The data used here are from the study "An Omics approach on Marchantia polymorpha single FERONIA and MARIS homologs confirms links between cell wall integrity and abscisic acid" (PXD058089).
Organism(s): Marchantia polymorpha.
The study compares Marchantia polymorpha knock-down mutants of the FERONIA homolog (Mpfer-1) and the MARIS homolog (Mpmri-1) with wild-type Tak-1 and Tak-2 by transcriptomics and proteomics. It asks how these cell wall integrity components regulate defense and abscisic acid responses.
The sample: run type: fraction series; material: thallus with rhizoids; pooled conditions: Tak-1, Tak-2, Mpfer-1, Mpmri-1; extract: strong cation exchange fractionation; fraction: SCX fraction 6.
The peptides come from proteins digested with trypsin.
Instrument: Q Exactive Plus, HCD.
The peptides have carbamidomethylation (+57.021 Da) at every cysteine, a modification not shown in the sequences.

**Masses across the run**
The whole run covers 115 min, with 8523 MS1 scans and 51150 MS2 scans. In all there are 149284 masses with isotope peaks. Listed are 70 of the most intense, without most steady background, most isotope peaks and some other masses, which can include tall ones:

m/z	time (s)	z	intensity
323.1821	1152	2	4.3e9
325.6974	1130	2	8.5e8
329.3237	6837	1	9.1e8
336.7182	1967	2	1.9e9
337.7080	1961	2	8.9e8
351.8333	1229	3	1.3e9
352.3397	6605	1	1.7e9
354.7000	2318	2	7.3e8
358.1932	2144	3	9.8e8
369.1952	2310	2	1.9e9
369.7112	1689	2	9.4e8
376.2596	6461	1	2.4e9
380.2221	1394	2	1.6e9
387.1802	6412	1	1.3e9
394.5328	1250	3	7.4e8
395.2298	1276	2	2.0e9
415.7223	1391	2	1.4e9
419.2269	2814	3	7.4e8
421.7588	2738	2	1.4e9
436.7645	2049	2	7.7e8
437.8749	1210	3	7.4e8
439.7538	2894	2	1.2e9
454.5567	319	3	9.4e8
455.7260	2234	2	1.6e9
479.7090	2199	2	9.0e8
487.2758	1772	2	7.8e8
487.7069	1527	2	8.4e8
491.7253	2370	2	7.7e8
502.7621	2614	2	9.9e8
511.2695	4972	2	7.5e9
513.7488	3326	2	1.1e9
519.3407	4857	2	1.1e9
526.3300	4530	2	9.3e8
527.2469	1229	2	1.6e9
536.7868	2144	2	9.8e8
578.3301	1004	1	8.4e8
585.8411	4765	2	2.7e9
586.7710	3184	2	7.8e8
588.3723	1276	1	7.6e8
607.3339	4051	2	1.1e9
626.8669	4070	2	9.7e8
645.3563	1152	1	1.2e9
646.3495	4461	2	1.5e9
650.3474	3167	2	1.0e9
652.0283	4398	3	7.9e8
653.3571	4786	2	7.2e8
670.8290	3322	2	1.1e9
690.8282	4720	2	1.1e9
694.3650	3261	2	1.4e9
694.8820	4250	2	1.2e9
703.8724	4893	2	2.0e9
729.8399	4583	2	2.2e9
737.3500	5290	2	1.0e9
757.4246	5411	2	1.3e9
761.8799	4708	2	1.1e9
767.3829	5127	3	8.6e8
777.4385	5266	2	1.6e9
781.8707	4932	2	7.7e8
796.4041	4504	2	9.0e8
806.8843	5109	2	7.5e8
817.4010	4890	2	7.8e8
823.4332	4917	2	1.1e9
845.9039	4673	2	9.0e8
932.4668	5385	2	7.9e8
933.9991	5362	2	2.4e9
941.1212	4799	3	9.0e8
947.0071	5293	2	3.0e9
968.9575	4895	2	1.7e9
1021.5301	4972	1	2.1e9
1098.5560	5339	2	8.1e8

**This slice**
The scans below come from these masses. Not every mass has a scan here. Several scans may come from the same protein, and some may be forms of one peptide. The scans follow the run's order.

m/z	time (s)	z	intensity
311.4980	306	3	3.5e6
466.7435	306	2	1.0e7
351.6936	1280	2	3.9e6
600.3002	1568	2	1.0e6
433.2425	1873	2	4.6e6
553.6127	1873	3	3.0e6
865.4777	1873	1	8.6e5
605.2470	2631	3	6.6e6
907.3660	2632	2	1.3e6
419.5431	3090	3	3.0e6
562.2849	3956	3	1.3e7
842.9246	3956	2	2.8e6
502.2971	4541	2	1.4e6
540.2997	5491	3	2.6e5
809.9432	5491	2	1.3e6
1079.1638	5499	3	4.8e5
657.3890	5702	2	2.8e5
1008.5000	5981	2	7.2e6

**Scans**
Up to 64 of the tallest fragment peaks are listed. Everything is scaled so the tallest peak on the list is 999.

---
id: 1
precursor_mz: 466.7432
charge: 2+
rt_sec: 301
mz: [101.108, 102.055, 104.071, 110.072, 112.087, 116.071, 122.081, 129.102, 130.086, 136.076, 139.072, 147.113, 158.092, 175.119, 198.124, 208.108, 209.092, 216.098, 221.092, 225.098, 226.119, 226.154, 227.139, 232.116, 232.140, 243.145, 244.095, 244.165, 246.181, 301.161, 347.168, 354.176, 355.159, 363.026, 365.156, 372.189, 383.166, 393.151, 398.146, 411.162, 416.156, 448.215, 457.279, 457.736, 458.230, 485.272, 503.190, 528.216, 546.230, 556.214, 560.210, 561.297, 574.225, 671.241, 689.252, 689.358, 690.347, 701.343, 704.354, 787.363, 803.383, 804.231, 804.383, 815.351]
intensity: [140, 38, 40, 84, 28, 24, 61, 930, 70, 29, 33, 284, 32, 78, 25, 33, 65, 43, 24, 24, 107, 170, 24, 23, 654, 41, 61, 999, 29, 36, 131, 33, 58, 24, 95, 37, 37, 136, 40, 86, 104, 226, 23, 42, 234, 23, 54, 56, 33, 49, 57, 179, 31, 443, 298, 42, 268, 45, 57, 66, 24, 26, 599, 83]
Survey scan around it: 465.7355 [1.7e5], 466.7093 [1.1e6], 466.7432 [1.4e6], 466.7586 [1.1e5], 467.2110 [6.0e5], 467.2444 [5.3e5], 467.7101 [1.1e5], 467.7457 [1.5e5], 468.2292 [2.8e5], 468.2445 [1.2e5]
Ranked matches:
1. KNEITN(deam)GR - 99%
Source protein: Uncharacterized protein (AXG93_1864s1100, A0A176WR26)
Ion assignments: 175.119 y1 +R; 232.140 y2 +G; 347.168 y3 +N(deam); 448.215 y4 +T; 561.297 y5 +I; 690.347 y6 +E; 804.383 y7 +N; 243.145 b2 +KN; 372.189 b3 +E; 485.272 b4 +I; 701.343 b6 +TN(deam); 158.092 y1-NH3; 216.098 y4-NH3^2; 787.363 y7-NH3; 226.119 b2-NH3; 354.176 b3-H2O; 355.159 b3-NH3; 101.108 a1; 457.279 a4; 457.736 p-H2O^2; 458.230 p-NH3^2; 102.055 imm(E); 112.087 imm(R-NH3)

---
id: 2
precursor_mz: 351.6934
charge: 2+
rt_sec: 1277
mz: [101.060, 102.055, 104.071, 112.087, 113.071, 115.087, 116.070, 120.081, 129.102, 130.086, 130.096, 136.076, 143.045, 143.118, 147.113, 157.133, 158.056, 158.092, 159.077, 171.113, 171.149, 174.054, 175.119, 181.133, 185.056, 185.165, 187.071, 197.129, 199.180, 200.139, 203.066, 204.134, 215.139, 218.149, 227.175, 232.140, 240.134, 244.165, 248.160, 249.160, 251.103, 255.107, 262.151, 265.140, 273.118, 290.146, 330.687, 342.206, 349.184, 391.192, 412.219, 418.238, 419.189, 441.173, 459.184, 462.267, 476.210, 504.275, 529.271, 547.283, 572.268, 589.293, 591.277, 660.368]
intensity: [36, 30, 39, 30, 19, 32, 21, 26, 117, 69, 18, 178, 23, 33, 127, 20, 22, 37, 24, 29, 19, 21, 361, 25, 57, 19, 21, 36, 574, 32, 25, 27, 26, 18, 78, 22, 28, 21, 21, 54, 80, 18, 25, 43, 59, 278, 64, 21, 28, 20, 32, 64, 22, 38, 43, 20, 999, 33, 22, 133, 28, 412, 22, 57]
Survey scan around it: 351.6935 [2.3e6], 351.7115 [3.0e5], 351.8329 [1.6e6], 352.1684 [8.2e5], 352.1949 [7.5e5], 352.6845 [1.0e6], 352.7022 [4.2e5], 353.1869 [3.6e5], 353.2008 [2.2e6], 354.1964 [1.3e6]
Ranked matches: no peptide assigned

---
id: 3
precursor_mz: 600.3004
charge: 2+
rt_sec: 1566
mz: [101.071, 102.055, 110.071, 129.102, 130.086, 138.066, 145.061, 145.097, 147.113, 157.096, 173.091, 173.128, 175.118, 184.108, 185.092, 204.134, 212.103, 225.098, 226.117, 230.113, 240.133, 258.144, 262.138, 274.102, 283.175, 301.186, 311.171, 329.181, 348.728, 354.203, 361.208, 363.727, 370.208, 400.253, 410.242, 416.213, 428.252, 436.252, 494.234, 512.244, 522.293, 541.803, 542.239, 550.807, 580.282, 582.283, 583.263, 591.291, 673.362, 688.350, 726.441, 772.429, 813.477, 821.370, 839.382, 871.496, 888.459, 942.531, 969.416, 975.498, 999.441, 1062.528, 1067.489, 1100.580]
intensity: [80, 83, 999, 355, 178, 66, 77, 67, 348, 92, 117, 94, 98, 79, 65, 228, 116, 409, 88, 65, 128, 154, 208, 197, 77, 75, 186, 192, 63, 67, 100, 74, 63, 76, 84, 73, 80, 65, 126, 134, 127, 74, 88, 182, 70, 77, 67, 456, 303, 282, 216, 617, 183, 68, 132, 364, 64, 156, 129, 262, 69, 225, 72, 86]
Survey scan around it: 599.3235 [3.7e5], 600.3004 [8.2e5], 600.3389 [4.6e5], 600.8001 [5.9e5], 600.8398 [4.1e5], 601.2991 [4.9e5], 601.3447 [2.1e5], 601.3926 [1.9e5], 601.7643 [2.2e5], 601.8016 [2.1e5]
Ranked matches:
1. HSSSLPTEVDK - 99%
Source protein: Tyrosine-protein phosphatase domain-containing protein (AXG93_669s1190, A0A176WA32)
Ion assignments: 147.113 y1 +K; 262.138 y2 +D; 361.208 y3 +V; 591.291 y5 +TE; 688.350 y6 +P; 888.459 y8 +SL; 975.498 y9 +S; 1062.528 y10 +S; 225.098 b2 +HS; 512.244 b5 +SSL; 839.382 b8 +PTE; 129.102 y1-H2O; 130.086 y1-NH3; 494.234 b5-H2O; 821.370 b8-H2O; 102.055 imm(E); 110.071 imm(H)
Likely interfering peptide: VGTAVVTRPDGK, 2+, precursor 600.34. Ions: 157.096 b2; 204.134 y2; 258.144 b3; 329.181 b4; 416.213 y4; 428.252 b5; 673.362 y6; 772.429 y7; 871.496 y8; 942.531 y9

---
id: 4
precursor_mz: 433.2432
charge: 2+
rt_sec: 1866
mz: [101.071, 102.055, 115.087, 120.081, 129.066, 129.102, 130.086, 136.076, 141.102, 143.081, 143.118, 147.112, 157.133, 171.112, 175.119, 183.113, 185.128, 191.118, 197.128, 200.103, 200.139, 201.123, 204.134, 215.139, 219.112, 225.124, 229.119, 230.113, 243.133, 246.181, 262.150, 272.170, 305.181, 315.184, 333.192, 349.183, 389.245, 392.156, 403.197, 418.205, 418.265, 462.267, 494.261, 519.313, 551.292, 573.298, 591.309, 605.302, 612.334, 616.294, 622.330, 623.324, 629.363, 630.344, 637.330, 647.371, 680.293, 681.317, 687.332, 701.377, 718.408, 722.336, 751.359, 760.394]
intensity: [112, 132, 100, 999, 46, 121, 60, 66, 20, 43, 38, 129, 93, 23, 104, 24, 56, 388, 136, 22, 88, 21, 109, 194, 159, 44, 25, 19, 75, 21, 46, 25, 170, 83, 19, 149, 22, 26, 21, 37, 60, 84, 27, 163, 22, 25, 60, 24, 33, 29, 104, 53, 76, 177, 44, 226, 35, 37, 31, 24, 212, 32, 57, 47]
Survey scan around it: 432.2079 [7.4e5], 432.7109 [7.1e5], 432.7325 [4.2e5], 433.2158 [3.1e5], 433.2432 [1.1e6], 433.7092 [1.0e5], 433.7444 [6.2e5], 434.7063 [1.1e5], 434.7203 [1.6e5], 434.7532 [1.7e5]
Ranked matches:
1. FAQTLTGK - 99%
Source protein: Tyrosine-protein phosphatase domain-containing protein (AXG93_669s1190, A0A176WA32)
Ion assignments: 147.112 y1 +K; 204.134 y2 +G; 305.181 y3 +T; 418.265 y4 +L; 519.313 y5 +T; 647.371 y6 +Q; 718.408 y7 +A; 219.112 b2 +FA; 129.102 y1-H2O; 130.086 y1-NH3; 201.123 y4-NH3^2; 629.363 y6-H2O; 630.344 y6-NH3; 315.184 y6-H2O^2; 701.377 y7-NH3; 191.118 a2; 197.128 internal-TL-H2O; 200.103 internal-AQ; 215.139 internal-TL; 230.113 internal-QT; 101.071 imm(Q); 120.081 imm(F)

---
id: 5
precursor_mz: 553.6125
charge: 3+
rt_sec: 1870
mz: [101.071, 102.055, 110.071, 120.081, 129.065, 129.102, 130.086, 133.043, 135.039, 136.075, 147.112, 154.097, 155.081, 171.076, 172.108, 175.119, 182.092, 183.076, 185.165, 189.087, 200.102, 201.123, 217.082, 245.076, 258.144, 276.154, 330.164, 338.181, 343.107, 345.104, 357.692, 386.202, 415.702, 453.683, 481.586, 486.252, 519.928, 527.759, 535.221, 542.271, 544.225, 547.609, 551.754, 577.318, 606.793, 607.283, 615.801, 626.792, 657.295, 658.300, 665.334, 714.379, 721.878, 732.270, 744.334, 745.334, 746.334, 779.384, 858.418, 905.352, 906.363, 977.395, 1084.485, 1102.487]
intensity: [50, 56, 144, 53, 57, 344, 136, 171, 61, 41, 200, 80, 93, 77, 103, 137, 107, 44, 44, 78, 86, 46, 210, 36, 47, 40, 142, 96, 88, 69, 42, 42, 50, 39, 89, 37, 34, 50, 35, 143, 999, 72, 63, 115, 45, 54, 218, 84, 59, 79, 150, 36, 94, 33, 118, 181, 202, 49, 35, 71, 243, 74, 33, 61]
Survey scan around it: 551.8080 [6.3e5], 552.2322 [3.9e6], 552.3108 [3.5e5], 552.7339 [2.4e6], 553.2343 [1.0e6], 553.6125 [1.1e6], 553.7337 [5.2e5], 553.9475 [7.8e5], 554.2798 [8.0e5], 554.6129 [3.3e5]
Ranked matches:
1. TDLVKDESGHSTLEK - 99%
Source protein: CobW C-terminal domain-containing protein (Mp_4g17700, A0AAF6BAY0)
Ion assignments: 147.112 y1 +K; 276.154 y2 +E; 577.318 y5 +STL; 714.379 y6 +H; 357.692 y6^2; 386.202 y7^2 +G; 1102.487 y10 +DES; 551.754 y10^2; 615.801 y11^2 +K; 665.334 y12^2 +V; 721.878 y13^2 +L; 481.586 y13^3; 779.384 y14^2 +D; 519.928 y14^3; 217.082 b2 +TD; 330.164 b3 +L; 129.102 y1-H2O; 130.086 y1-NH3; 258.144 y2-H2O; 1084.485 y10-H2O; 606.793 y11-H2O^2; 607.283 y11-NH3^2; 626.792 b12-H2O^2; 189.087 a2; 547.609 p-H2O^3; 102.055 imm(E); 110.071 imm(H)

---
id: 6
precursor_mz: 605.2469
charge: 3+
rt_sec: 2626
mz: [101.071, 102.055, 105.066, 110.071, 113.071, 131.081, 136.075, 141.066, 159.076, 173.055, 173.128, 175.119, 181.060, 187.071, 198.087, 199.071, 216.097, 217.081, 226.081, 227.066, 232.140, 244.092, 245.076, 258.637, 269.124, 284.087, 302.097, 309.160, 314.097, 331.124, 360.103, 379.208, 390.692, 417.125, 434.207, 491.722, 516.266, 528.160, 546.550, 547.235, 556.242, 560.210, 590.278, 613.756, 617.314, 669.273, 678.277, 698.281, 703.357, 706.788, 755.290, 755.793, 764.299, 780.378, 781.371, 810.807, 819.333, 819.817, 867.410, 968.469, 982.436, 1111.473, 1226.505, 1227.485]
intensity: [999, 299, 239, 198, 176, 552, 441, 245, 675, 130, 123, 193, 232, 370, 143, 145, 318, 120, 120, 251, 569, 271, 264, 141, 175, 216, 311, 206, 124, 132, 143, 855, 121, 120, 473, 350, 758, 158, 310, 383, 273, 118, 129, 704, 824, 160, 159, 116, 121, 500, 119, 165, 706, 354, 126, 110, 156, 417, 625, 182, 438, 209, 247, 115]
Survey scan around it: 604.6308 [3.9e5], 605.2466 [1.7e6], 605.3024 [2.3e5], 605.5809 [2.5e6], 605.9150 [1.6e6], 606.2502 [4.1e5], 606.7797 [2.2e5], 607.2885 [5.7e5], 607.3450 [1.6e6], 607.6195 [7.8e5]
Ranked matches:
1. ASQDGEDEDSYTHFGR - 99%
Source protein: Tyrosine-protein phosphatase domain-containing protein (AXG93_669s1190, A0A176WA32)
Ion assignments: 175.119 y1 +R; 232.140 y2 +G; 379.208 y3 +F; 516.266 y4 +H; 258.637 y4^2; 617.314 y5 +T; 309.160 y5^2; 780.378 y6 +Y; 390.692 y6^2; 867.410 y7 +S; 434.207 y7^2; 982.436 y8 +D; 491.722 y8^2; 1111.473 y9 +E; 556.242 y9^2; 1226.505 y10 +D; 613.756 y10^2; 678.277 y11^2 +E; 706.788 y12^2 +G; 764.299 y13^2 +D; 159.076 b2 +AS; 547.235 y9-H2O^2; 669.273 y11-H2O^2; 698.281 y12-NH3^2; 755.290 y13-H2O^2; 755.793 y13-NH3^2; 819.817 y14-NH3^2; 141.066 b2-H2O; 269.124 b3-H2O; 131.081 a2; 173.055 internal-DG; 187.071 internal-GE; 198.087 internal-SQ-H2O; 216.097 internal-SQ; 217.081 internal-ED-CO; 227.066 internal-ED-H2O; 244.092 internal-QD; 245.076 internal-ED; 284.087 internal-DGE-H2O; 302.097 internal-DGE; 331.124 internal-SQD; 360.103 internal-DED; 417.125 internal-DGED; 101.071 imm(Q); 102.055 imm(E); 110.071 imm(H); 136.075 imm(Y)

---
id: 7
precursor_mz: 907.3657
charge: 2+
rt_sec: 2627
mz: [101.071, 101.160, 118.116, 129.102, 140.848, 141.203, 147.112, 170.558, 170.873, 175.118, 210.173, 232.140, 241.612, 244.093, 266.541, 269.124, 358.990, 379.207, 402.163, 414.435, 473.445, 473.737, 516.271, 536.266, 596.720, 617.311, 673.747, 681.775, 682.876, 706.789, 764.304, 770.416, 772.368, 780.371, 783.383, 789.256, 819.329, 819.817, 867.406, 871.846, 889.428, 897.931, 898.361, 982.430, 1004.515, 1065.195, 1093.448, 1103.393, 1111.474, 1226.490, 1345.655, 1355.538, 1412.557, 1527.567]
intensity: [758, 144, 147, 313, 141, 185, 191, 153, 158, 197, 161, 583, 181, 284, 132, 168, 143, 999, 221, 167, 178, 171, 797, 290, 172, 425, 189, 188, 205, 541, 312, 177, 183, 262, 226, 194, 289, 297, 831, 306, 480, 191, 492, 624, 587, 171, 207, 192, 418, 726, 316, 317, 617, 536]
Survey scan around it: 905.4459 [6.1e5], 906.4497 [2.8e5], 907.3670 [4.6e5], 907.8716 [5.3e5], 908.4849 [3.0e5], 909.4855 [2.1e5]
Same neutral mass as scan 6, at another charge and at about the same time. Shared peaks include that scan's y5, y6, y7, y8, y9, y10, y12^2 and y13^2.
Ranked matches:
1. ASQDGEDEDSYTHFGR - 99%
Source protein: Tyrosine-protein phosphatase domain-containing protein (AXG93_669s1190, A0A176WA32)
Ion assignments: 175.118 y1 +R; 232.140 y2 +G; 379.207 y3 +F; 516.271 y4 +H; 617.311 y5 +T; 780.371 y6 +Y; 867.406 y7 +S; 982.430 y8 +D; 1111.474 y9 +E; 1226.490 y10 +D; 1355.538 y11 +E; 1412.557 y12 +G; 706.789 y12^2; 1527.567 y13 +D; 764.304 y13^2; 871.846 y15^2 +SQ; 402.163 b4; 1093.448 y9-H2O; 819.329 y14-H2O^2; 819.817 y14-NH3^2; 269.124 b3-H2O; 898.361 p-H2O^2; 244.093 internal-QD; 101.071 imm(Q)

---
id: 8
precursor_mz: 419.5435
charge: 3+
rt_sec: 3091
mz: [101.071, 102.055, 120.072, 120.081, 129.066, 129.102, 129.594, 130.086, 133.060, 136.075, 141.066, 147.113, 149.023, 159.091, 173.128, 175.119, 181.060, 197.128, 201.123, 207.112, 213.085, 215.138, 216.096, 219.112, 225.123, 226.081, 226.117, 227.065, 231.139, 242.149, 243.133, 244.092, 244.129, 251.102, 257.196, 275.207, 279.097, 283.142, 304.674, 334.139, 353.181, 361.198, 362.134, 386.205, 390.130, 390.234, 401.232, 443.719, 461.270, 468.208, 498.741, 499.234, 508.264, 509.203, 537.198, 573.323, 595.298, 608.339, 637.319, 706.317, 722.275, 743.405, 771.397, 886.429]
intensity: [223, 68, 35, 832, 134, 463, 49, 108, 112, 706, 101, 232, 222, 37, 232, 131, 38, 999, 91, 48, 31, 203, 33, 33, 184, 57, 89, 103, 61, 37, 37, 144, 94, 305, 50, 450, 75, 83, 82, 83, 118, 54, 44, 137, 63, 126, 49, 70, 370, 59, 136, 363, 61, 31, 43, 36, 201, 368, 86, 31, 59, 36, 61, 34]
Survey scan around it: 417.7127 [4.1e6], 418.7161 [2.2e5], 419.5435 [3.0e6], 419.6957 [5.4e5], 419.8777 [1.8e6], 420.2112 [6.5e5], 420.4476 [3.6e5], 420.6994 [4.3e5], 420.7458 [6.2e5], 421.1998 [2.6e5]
Ranked matches:
1. ELQDYFADKK - 99%
Source protein: Uncharacterized protein (AXG93_1864s1100, A0A176WR26)
Ion assignments: 147.113 y1 +K; 275.207 y2 +K; 390.234 y3 +D; 461.270 y4 +A; 231.139 y4^2; 608.339 y5 +F; 304.674 y5^2; 771.397 y6 +Y; 386.205 y6^2; 886.429 y7 +D; 443.719 y7^2; 243.133 b2 +EL; 129.102 y1-H2O; 130.086 y1-NH3; 257.196 y2-H2O; 129.594 y2-NH3^2; 498.741 y8-H2O^2; 499.234 y8-NH3^2; 225.123 b2-H2O; 353.181 b3-H2O; 468.208 b4-H2O; 102.055 a1; 215.138 a2; 216.096 internal-QD-CO; 219.112 internal-FA; 242.149 internal-LQ; 244.092 internal-QD; 244.129 internal-DK; 251.102 internal-DY-CO; 279.097 internal-DY; 334.139 internal-FAD; 101.071 imm(Q); 120.081 imm(F); 136.075 imm(Y)

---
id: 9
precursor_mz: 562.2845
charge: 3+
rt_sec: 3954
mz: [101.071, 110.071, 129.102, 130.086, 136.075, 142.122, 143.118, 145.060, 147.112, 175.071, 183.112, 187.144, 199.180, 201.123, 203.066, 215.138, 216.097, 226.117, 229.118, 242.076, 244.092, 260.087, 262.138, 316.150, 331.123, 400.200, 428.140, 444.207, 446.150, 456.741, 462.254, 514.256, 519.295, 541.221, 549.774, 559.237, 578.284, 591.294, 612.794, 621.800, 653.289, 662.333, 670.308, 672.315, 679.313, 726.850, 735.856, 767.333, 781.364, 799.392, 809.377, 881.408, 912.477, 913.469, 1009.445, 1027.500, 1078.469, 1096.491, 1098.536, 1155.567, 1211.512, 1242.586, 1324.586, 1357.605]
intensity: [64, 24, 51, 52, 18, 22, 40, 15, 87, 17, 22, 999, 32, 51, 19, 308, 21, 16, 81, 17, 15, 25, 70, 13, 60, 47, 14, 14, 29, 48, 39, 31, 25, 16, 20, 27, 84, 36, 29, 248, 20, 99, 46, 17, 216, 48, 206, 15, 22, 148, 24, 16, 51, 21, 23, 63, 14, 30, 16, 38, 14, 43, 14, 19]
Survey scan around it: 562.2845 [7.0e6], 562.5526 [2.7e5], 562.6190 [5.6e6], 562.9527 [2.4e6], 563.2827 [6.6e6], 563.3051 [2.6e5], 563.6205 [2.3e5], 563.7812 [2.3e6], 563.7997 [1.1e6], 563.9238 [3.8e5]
Ranked matches:
1. TLLDSGADIHAESLDK - 99%
Source protein: ABC-type xenobiotic transporter (AXG93_1962s1230, A0A176WGJ2)
Ion assignments: 147.112 y1 +K; 262.138 y2 +D; 462.254 y4 +SL; 591.294 y5 +E; 662.333 y6 +A; 799.392 y7 +H; 400.200 y7^2; 912.477 y8 +I; 456.741 y8^2; 1027.500 y9 +D; 514.256 y9^2; 1098.536 y10 +A; 549.774 y10^2; 1155.567 y11 +G; 578.284 y11^2; 1242.586 y12 +S; 621.800 y12^2; 1357.605 y13 +D; 679.313 y13^2; 735.856 y14^2 +L; 215.138 b2 +TL; 129.102 y1-H2O; 130.086 y1-NH3; 612.794 y12-H2O^2; 670.308 y13-H2O^2; 726.850 y14-H2O^2; 187.144 a2; 145.060 internal-SG; 175.071 internal-DS-CO; 183.112 internal-SL-H2O; 201.123 internal-SL; 203.066 internal-DS; 216.097 internal-SGA; 229.118 internal-LD; 242.076 internal-DSG-H2O; 244.092 internal-GAD; 260.087 internal-DSG; 316.150 internal-LDS; 331.123 internal-DSGA; 110.071 imm(H)

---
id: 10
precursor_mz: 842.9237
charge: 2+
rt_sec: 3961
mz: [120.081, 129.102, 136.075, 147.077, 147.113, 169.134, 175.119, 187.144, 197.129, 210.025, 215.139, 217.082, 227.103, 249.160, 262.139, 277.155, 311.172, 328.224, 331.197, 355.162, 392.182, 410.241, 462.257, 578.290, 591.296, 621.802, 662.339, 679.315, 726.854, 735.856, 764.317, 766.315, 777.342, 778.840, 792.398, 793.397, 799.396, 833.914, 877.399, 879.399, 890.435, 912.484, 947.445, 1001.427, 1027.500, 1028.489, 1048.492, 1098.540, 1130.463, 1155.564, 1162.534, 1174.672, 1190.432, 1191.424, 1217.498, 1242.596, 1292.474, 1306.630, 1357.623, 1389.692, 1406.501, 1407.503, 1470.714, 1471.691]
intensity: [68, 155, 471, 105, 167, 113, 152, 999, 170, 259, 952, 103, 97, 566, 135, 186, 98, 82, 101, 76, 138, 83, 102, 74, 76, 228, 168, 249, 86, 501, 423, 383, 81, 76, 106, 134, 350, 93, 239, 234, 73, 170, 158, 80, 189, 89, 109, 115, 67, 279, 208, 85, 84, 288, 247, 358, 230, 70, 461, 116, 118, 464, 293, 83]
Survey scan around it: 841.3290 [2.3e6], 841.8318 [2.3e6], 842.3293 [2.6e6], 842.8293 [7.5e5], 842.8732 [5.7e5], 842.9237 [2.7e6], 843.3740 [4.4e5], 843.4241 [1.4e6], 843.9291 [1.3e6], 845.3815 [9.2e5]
The same neutral mass as scan 9, in a different charge state and at about the same time. The peaks in common include that scan's y10, y11, y11^2, y12, y12^2, y13, y13^2 and y14^2.
Ranked matches:
1. TLLDSGADIHAESLDK - 99%
Source protein: ABC-type xenobiotic transporter (AXG93_1962s1230, A0A176WGJ2)
Ion assignments: 147.113 y1 +K; 262.139 y2 +D; 462.257 y4 +SL; 591.296 y5 +E; 662.339 y6 +A; 799.396 y7 +H; 912.484 y8 +I; 1027.500 y9 +D; 1098.540 y10 +A; 1155.564 y11 +G; 578.290 y11^2; 1242.596 y12 +S; 621.802 y12^2; 1357.623 y13 +D; 679.315 y13^2; 1470.714 y14 +L; 735.856 y14^2; 792.398 y15^2 +L; 215.139 b2 +TL; 328.224 b3 +L; 129.102 y1-H2O; 726.854 y14-H2O^2; 197.129 b2-H2O; 187.144 a2; 833.914 p-H2O^2; 217.082 internal-ES

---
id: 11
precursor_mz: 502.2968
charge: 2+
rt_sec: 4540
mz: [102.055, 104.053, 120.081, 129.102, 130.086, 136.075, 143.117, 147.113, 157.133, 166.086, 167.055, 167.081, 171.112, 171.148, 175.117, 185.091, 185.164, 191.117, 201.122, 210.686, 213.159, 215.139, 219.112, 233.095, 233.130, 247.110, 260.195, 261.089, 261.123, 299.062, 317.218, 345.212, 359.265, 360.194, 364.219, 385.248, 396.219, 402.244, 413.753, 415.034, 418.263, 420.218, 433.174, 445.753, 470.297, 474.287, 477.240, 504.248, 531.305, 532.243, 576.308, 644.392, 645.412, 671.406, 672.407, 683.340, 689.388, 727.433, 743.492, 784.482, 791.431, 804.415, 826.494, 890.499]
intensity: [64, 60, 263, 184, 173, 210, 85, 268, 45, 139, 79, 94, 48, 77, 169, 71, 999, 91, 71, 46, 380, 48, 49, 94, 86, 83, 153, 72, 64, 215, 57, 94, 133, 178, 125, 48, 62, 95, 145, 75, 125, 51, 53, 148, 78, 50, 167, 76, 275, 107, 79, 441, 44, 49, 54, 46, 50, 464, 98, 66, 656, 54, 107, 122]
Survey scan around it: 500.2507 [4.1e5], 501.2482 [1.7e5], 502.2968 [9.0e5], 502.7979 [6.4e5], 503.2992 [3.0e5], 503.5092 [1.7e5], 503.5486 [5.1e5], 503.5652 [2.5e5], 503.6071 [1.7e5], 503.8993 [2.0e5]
Ranked matches:
1. IVM(ox)IGDVLK - 99%
Source protein: Tyrosine-protein phosphatase domain-containing protein (AXG93_669s1190, A0A176WA32)
Ion assignments: 147.113 y1 +K; 260.195 y2 +L; 359.265 y3 +V; 474.287 y4 +D; 531.305 y5 +G; 644.392 y6 +I; 791.431 y7 +M(ox); 396.219 y7^2; 890.499 y8 +V; 445.753 y8^2; 213.159 b2 +IV; 360.194 b3 +M(ox); 129.102 y1-H2O; 130.086 y1-NH3; 727.433 y7-CH4SO; 364.219 y7-CH4SO^2; 826.494 y8-CH4SO; 413.753 y8-CH4SO^2; 185.164 a2; 470.297 p-CH4SO^2; 143.117 internal-IG-CO; 171.112 internal-IG; 247.110 internal-VM(ox); 433.174 internal-M(ox)IGD; 104.053 imm(M)

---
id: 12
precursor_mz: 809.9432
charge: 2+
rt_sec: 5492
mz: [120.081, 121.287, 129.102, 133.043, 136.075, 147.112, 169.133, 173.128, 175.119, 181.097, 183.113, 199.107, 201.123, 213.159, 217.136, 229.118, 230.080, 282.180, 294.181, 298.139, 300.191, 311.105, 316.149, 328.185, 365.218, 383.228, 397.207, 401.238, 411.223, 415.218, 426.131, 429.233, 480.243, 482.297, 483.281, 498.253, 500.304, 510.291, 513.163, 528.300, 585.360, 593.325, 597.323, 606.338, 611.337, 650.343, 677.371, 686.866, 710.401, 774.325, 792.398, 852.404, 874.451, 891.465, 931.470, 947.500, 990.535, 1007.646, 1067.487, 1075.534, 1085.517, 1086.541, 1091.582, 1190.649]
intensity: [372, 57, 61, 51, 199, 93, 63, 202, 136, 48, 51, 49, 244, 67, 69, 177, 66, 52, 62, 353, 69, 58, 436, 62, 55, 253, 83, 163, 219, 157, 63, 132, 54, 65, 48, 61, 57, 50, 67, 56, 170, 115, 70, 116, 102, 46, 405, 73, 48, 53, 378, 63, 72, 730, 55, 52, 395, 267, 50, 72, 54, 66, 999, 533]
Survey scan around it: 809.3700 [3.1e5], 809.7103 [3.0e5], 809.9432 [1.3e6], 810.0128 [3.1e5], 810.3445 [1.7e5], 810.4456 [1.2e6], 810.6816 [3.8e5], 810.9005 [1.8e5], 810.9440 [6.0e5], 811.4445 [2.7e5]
Ranked matches:
1. LDSIVTVVDAGNFLR - 99%
Source protein: CobW C-terminal domain-containing protein (Mp_4g17700, A0AAF6BAY0)
Ion assignments: 175.119 y1 +R; 606.338 y5; 677.371 y6 +A; 792.398 y7 +D; 891.465 y8 +V; 990.535 y9 +V; 1091.582 y10 +T; 1190.649 y11 +V; 229.118 b2 +LD; 316.149 b3 +S; 429.233 b4 +I; 528.300 b5 +V; 298.139 b3-H2O; 411.223 b4-H2O; 510.291 b5-H2O; 611.337 b6-H2O; 710.401 b7-H2O; 201.123 a2; 401.238 a4; 500.304 a5; 213.159 internal-IV; 282.180 internal-SIV-H2O; 300.191 internal-SIV; 415.218 internal-DSIV; 120.081 imm(F)

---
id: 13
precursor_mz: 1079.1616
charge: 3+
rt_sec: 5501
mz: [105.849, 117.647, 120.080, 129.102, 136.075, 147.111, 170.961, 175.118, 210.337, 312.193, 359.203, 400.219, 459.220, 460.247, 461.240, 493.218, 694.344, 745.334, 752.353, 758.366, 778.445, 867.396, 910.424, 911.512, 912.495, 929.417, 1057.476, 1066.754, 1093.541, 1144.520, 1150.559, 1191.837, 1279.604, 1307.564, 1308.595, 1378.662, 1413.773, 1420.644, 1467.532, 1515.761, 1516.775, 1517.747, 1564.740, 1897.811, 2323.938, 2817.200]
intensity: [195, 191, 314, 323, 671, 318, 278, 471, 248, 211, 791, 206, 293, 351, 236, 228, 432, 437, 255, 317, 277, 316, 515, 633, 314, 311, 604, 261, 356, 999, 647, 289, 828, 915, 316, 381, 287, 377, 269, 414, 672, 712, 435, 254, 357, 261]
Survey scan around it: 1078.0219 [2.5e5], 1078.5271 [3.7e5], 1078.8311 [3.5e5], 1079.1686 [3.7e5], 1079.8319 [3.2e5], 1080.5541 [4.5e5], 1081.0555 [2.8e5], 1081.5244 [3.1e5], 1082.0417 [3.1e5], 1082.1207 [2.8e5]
Ranked matches:
1. SKDDLDAPSPFVDNPSELYSFSESFTPSR via the M+1 peak - 65%
2. SKDDLDAPSPFVDN(deam)PSELYSFSESFTPSR - 20%
Either deamidation, or the instrument picked a heavier isotope.
Source protein: non-specific serine/threonine protein kinase (Mp_1g21280, A0AAF6ASL2)
Ion assignments, taking the likeliest candidate: 175.118 y1 +R; 359.203 y3 +PS; 460.247 y4 +T; 694.344 y6 +SF; 910.424 y8 +SE; 1057.476 y9 +F; 1144.520 y10 +S; 1307.564 y11 +Y; 1420.644 y12 +L; 867.396 y15^2 +PSE; 745.334 b7; 929.417 b9 +PS; 459.220 internal-PFVD; 120.080 imm(F); 136.075 imm(Y)

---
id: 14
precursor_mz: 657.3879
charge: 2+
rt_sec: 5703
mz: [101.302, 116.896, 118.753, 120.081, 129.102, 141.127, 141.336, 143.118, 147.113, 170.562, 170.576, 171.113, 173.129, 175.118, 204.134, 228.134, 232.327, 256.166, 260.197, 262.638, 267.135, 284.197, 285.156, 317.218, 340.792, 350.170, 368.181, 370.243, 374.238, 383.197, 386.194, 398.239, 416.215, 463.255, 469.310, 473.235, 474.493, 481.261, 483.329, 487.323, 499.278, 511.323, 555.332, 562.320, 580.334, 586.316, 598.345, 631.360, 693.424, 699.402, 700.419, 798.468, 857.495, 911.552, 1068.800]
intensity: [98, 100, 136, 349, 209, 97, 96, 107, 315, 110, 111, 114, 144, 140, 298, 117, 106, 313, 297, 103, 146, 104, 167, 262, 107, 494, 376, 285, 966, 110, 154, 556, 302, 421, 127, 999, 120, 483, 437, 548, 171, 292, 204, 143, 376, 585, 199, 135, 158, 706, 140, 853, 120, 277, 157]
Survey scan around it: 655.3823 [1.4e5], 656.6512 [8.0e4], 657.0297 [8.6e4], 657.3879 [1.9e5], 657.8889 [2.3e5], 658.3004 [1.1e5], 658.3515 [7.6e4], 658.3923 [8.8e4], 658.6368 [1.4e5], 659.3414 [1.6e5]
Ranked matches: not identified

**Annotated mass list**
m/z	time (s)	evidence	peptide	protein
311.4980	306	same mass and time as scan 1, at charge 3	KNEITN(deam)GR	Uncharacterized protein (A0A176WR26)
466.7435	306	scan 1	KNEITN(deam)GR	Uncharacterized protein (A0A176WR26)
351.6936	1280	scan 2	unassigned	-
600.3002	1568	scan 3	HSSSLPTEVDK	Tyrosine-protein phosphatase domain-containing protein (A0A176WA32)
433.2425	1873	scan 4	FAQTLTGK	Tyrosine-protein phosphatase domain-containing protein (A0A176WA32)
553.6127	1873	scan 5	TDLVKDESGHSTLEK	CobW C-terminal domain-containing protein (A0AAF6BAY0)
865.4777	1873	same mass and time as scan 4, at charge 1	FAQTLTGK	Tyrosine-protein phosphatase domain-containing protein (A0A176WA32)
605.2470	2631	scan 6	ASQDGEDEDSYTHFGR	Tyrosine-protein phosphatase domain-containing protein (A0A176WA32)
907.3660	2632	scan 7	ASQDGEDEDSYTHFGR	Tyrosine-protein phosphatase domain-containing protein (A0A176WA32)
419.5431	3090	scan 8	ELQDYFADKK	Uncharacterized protein (A0A176WR26)
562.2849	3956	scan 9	TLLDSGADIHAESLDK	ABC-type xenobiotic transporter (A0A176WGJ2)
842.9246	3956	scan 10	TLLDSGADIHAESLDK	ABC-type xenobiotic transporter (A0A176WGJ2)
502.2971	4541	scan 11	IVM(ox)IGDVLK	Tyrosine-protein phosphatase domain-containing protein (A0A176WA32)
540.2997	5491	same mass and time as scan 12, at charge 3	LDSIVTVVDAGNFLR	CobW C-terminal domain-containing protein (A0AAF6BAY0)
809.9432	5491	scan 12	LDSIVTVVDAGNFLR	CobW C-terminal domain-containing protein (A0AAF6BAY0)
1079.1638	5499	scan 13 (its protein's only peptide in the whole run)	SKDDLDAPSPFVDNPSELYSFSESFTPSR via the M+1 peak (uncertain)	non-specific serine/threonine protein kinase (A0AAF6ASL2) (rests on one peptide)
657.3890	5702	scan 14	unassigned	-
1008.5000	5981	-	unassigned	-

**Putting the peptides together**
- Scans 1 and 8: 2 peptides of Uncharacterized protein (AXG93_1864s1100, A0A176WR26). These scans cover residues 84-93 and 109-116 of its 230 residues.
- Scans 3, 4, 6, 7 and 11: 4 peptides of Tyrosine-protein phosphatase domain-containing protein (AXG93_669s1190, A0A176WA32). These scans cover residues 237-244, 261-269, 374-389 and 679-689 of its 757 residues.
- Scans 5 and 12: 2 peptides of CobW C-terminal domain-containing protein (Mp_4g17700, A0AAF6BAY0). These scans cover residues 192-206 and 235-249 of its 412 residues.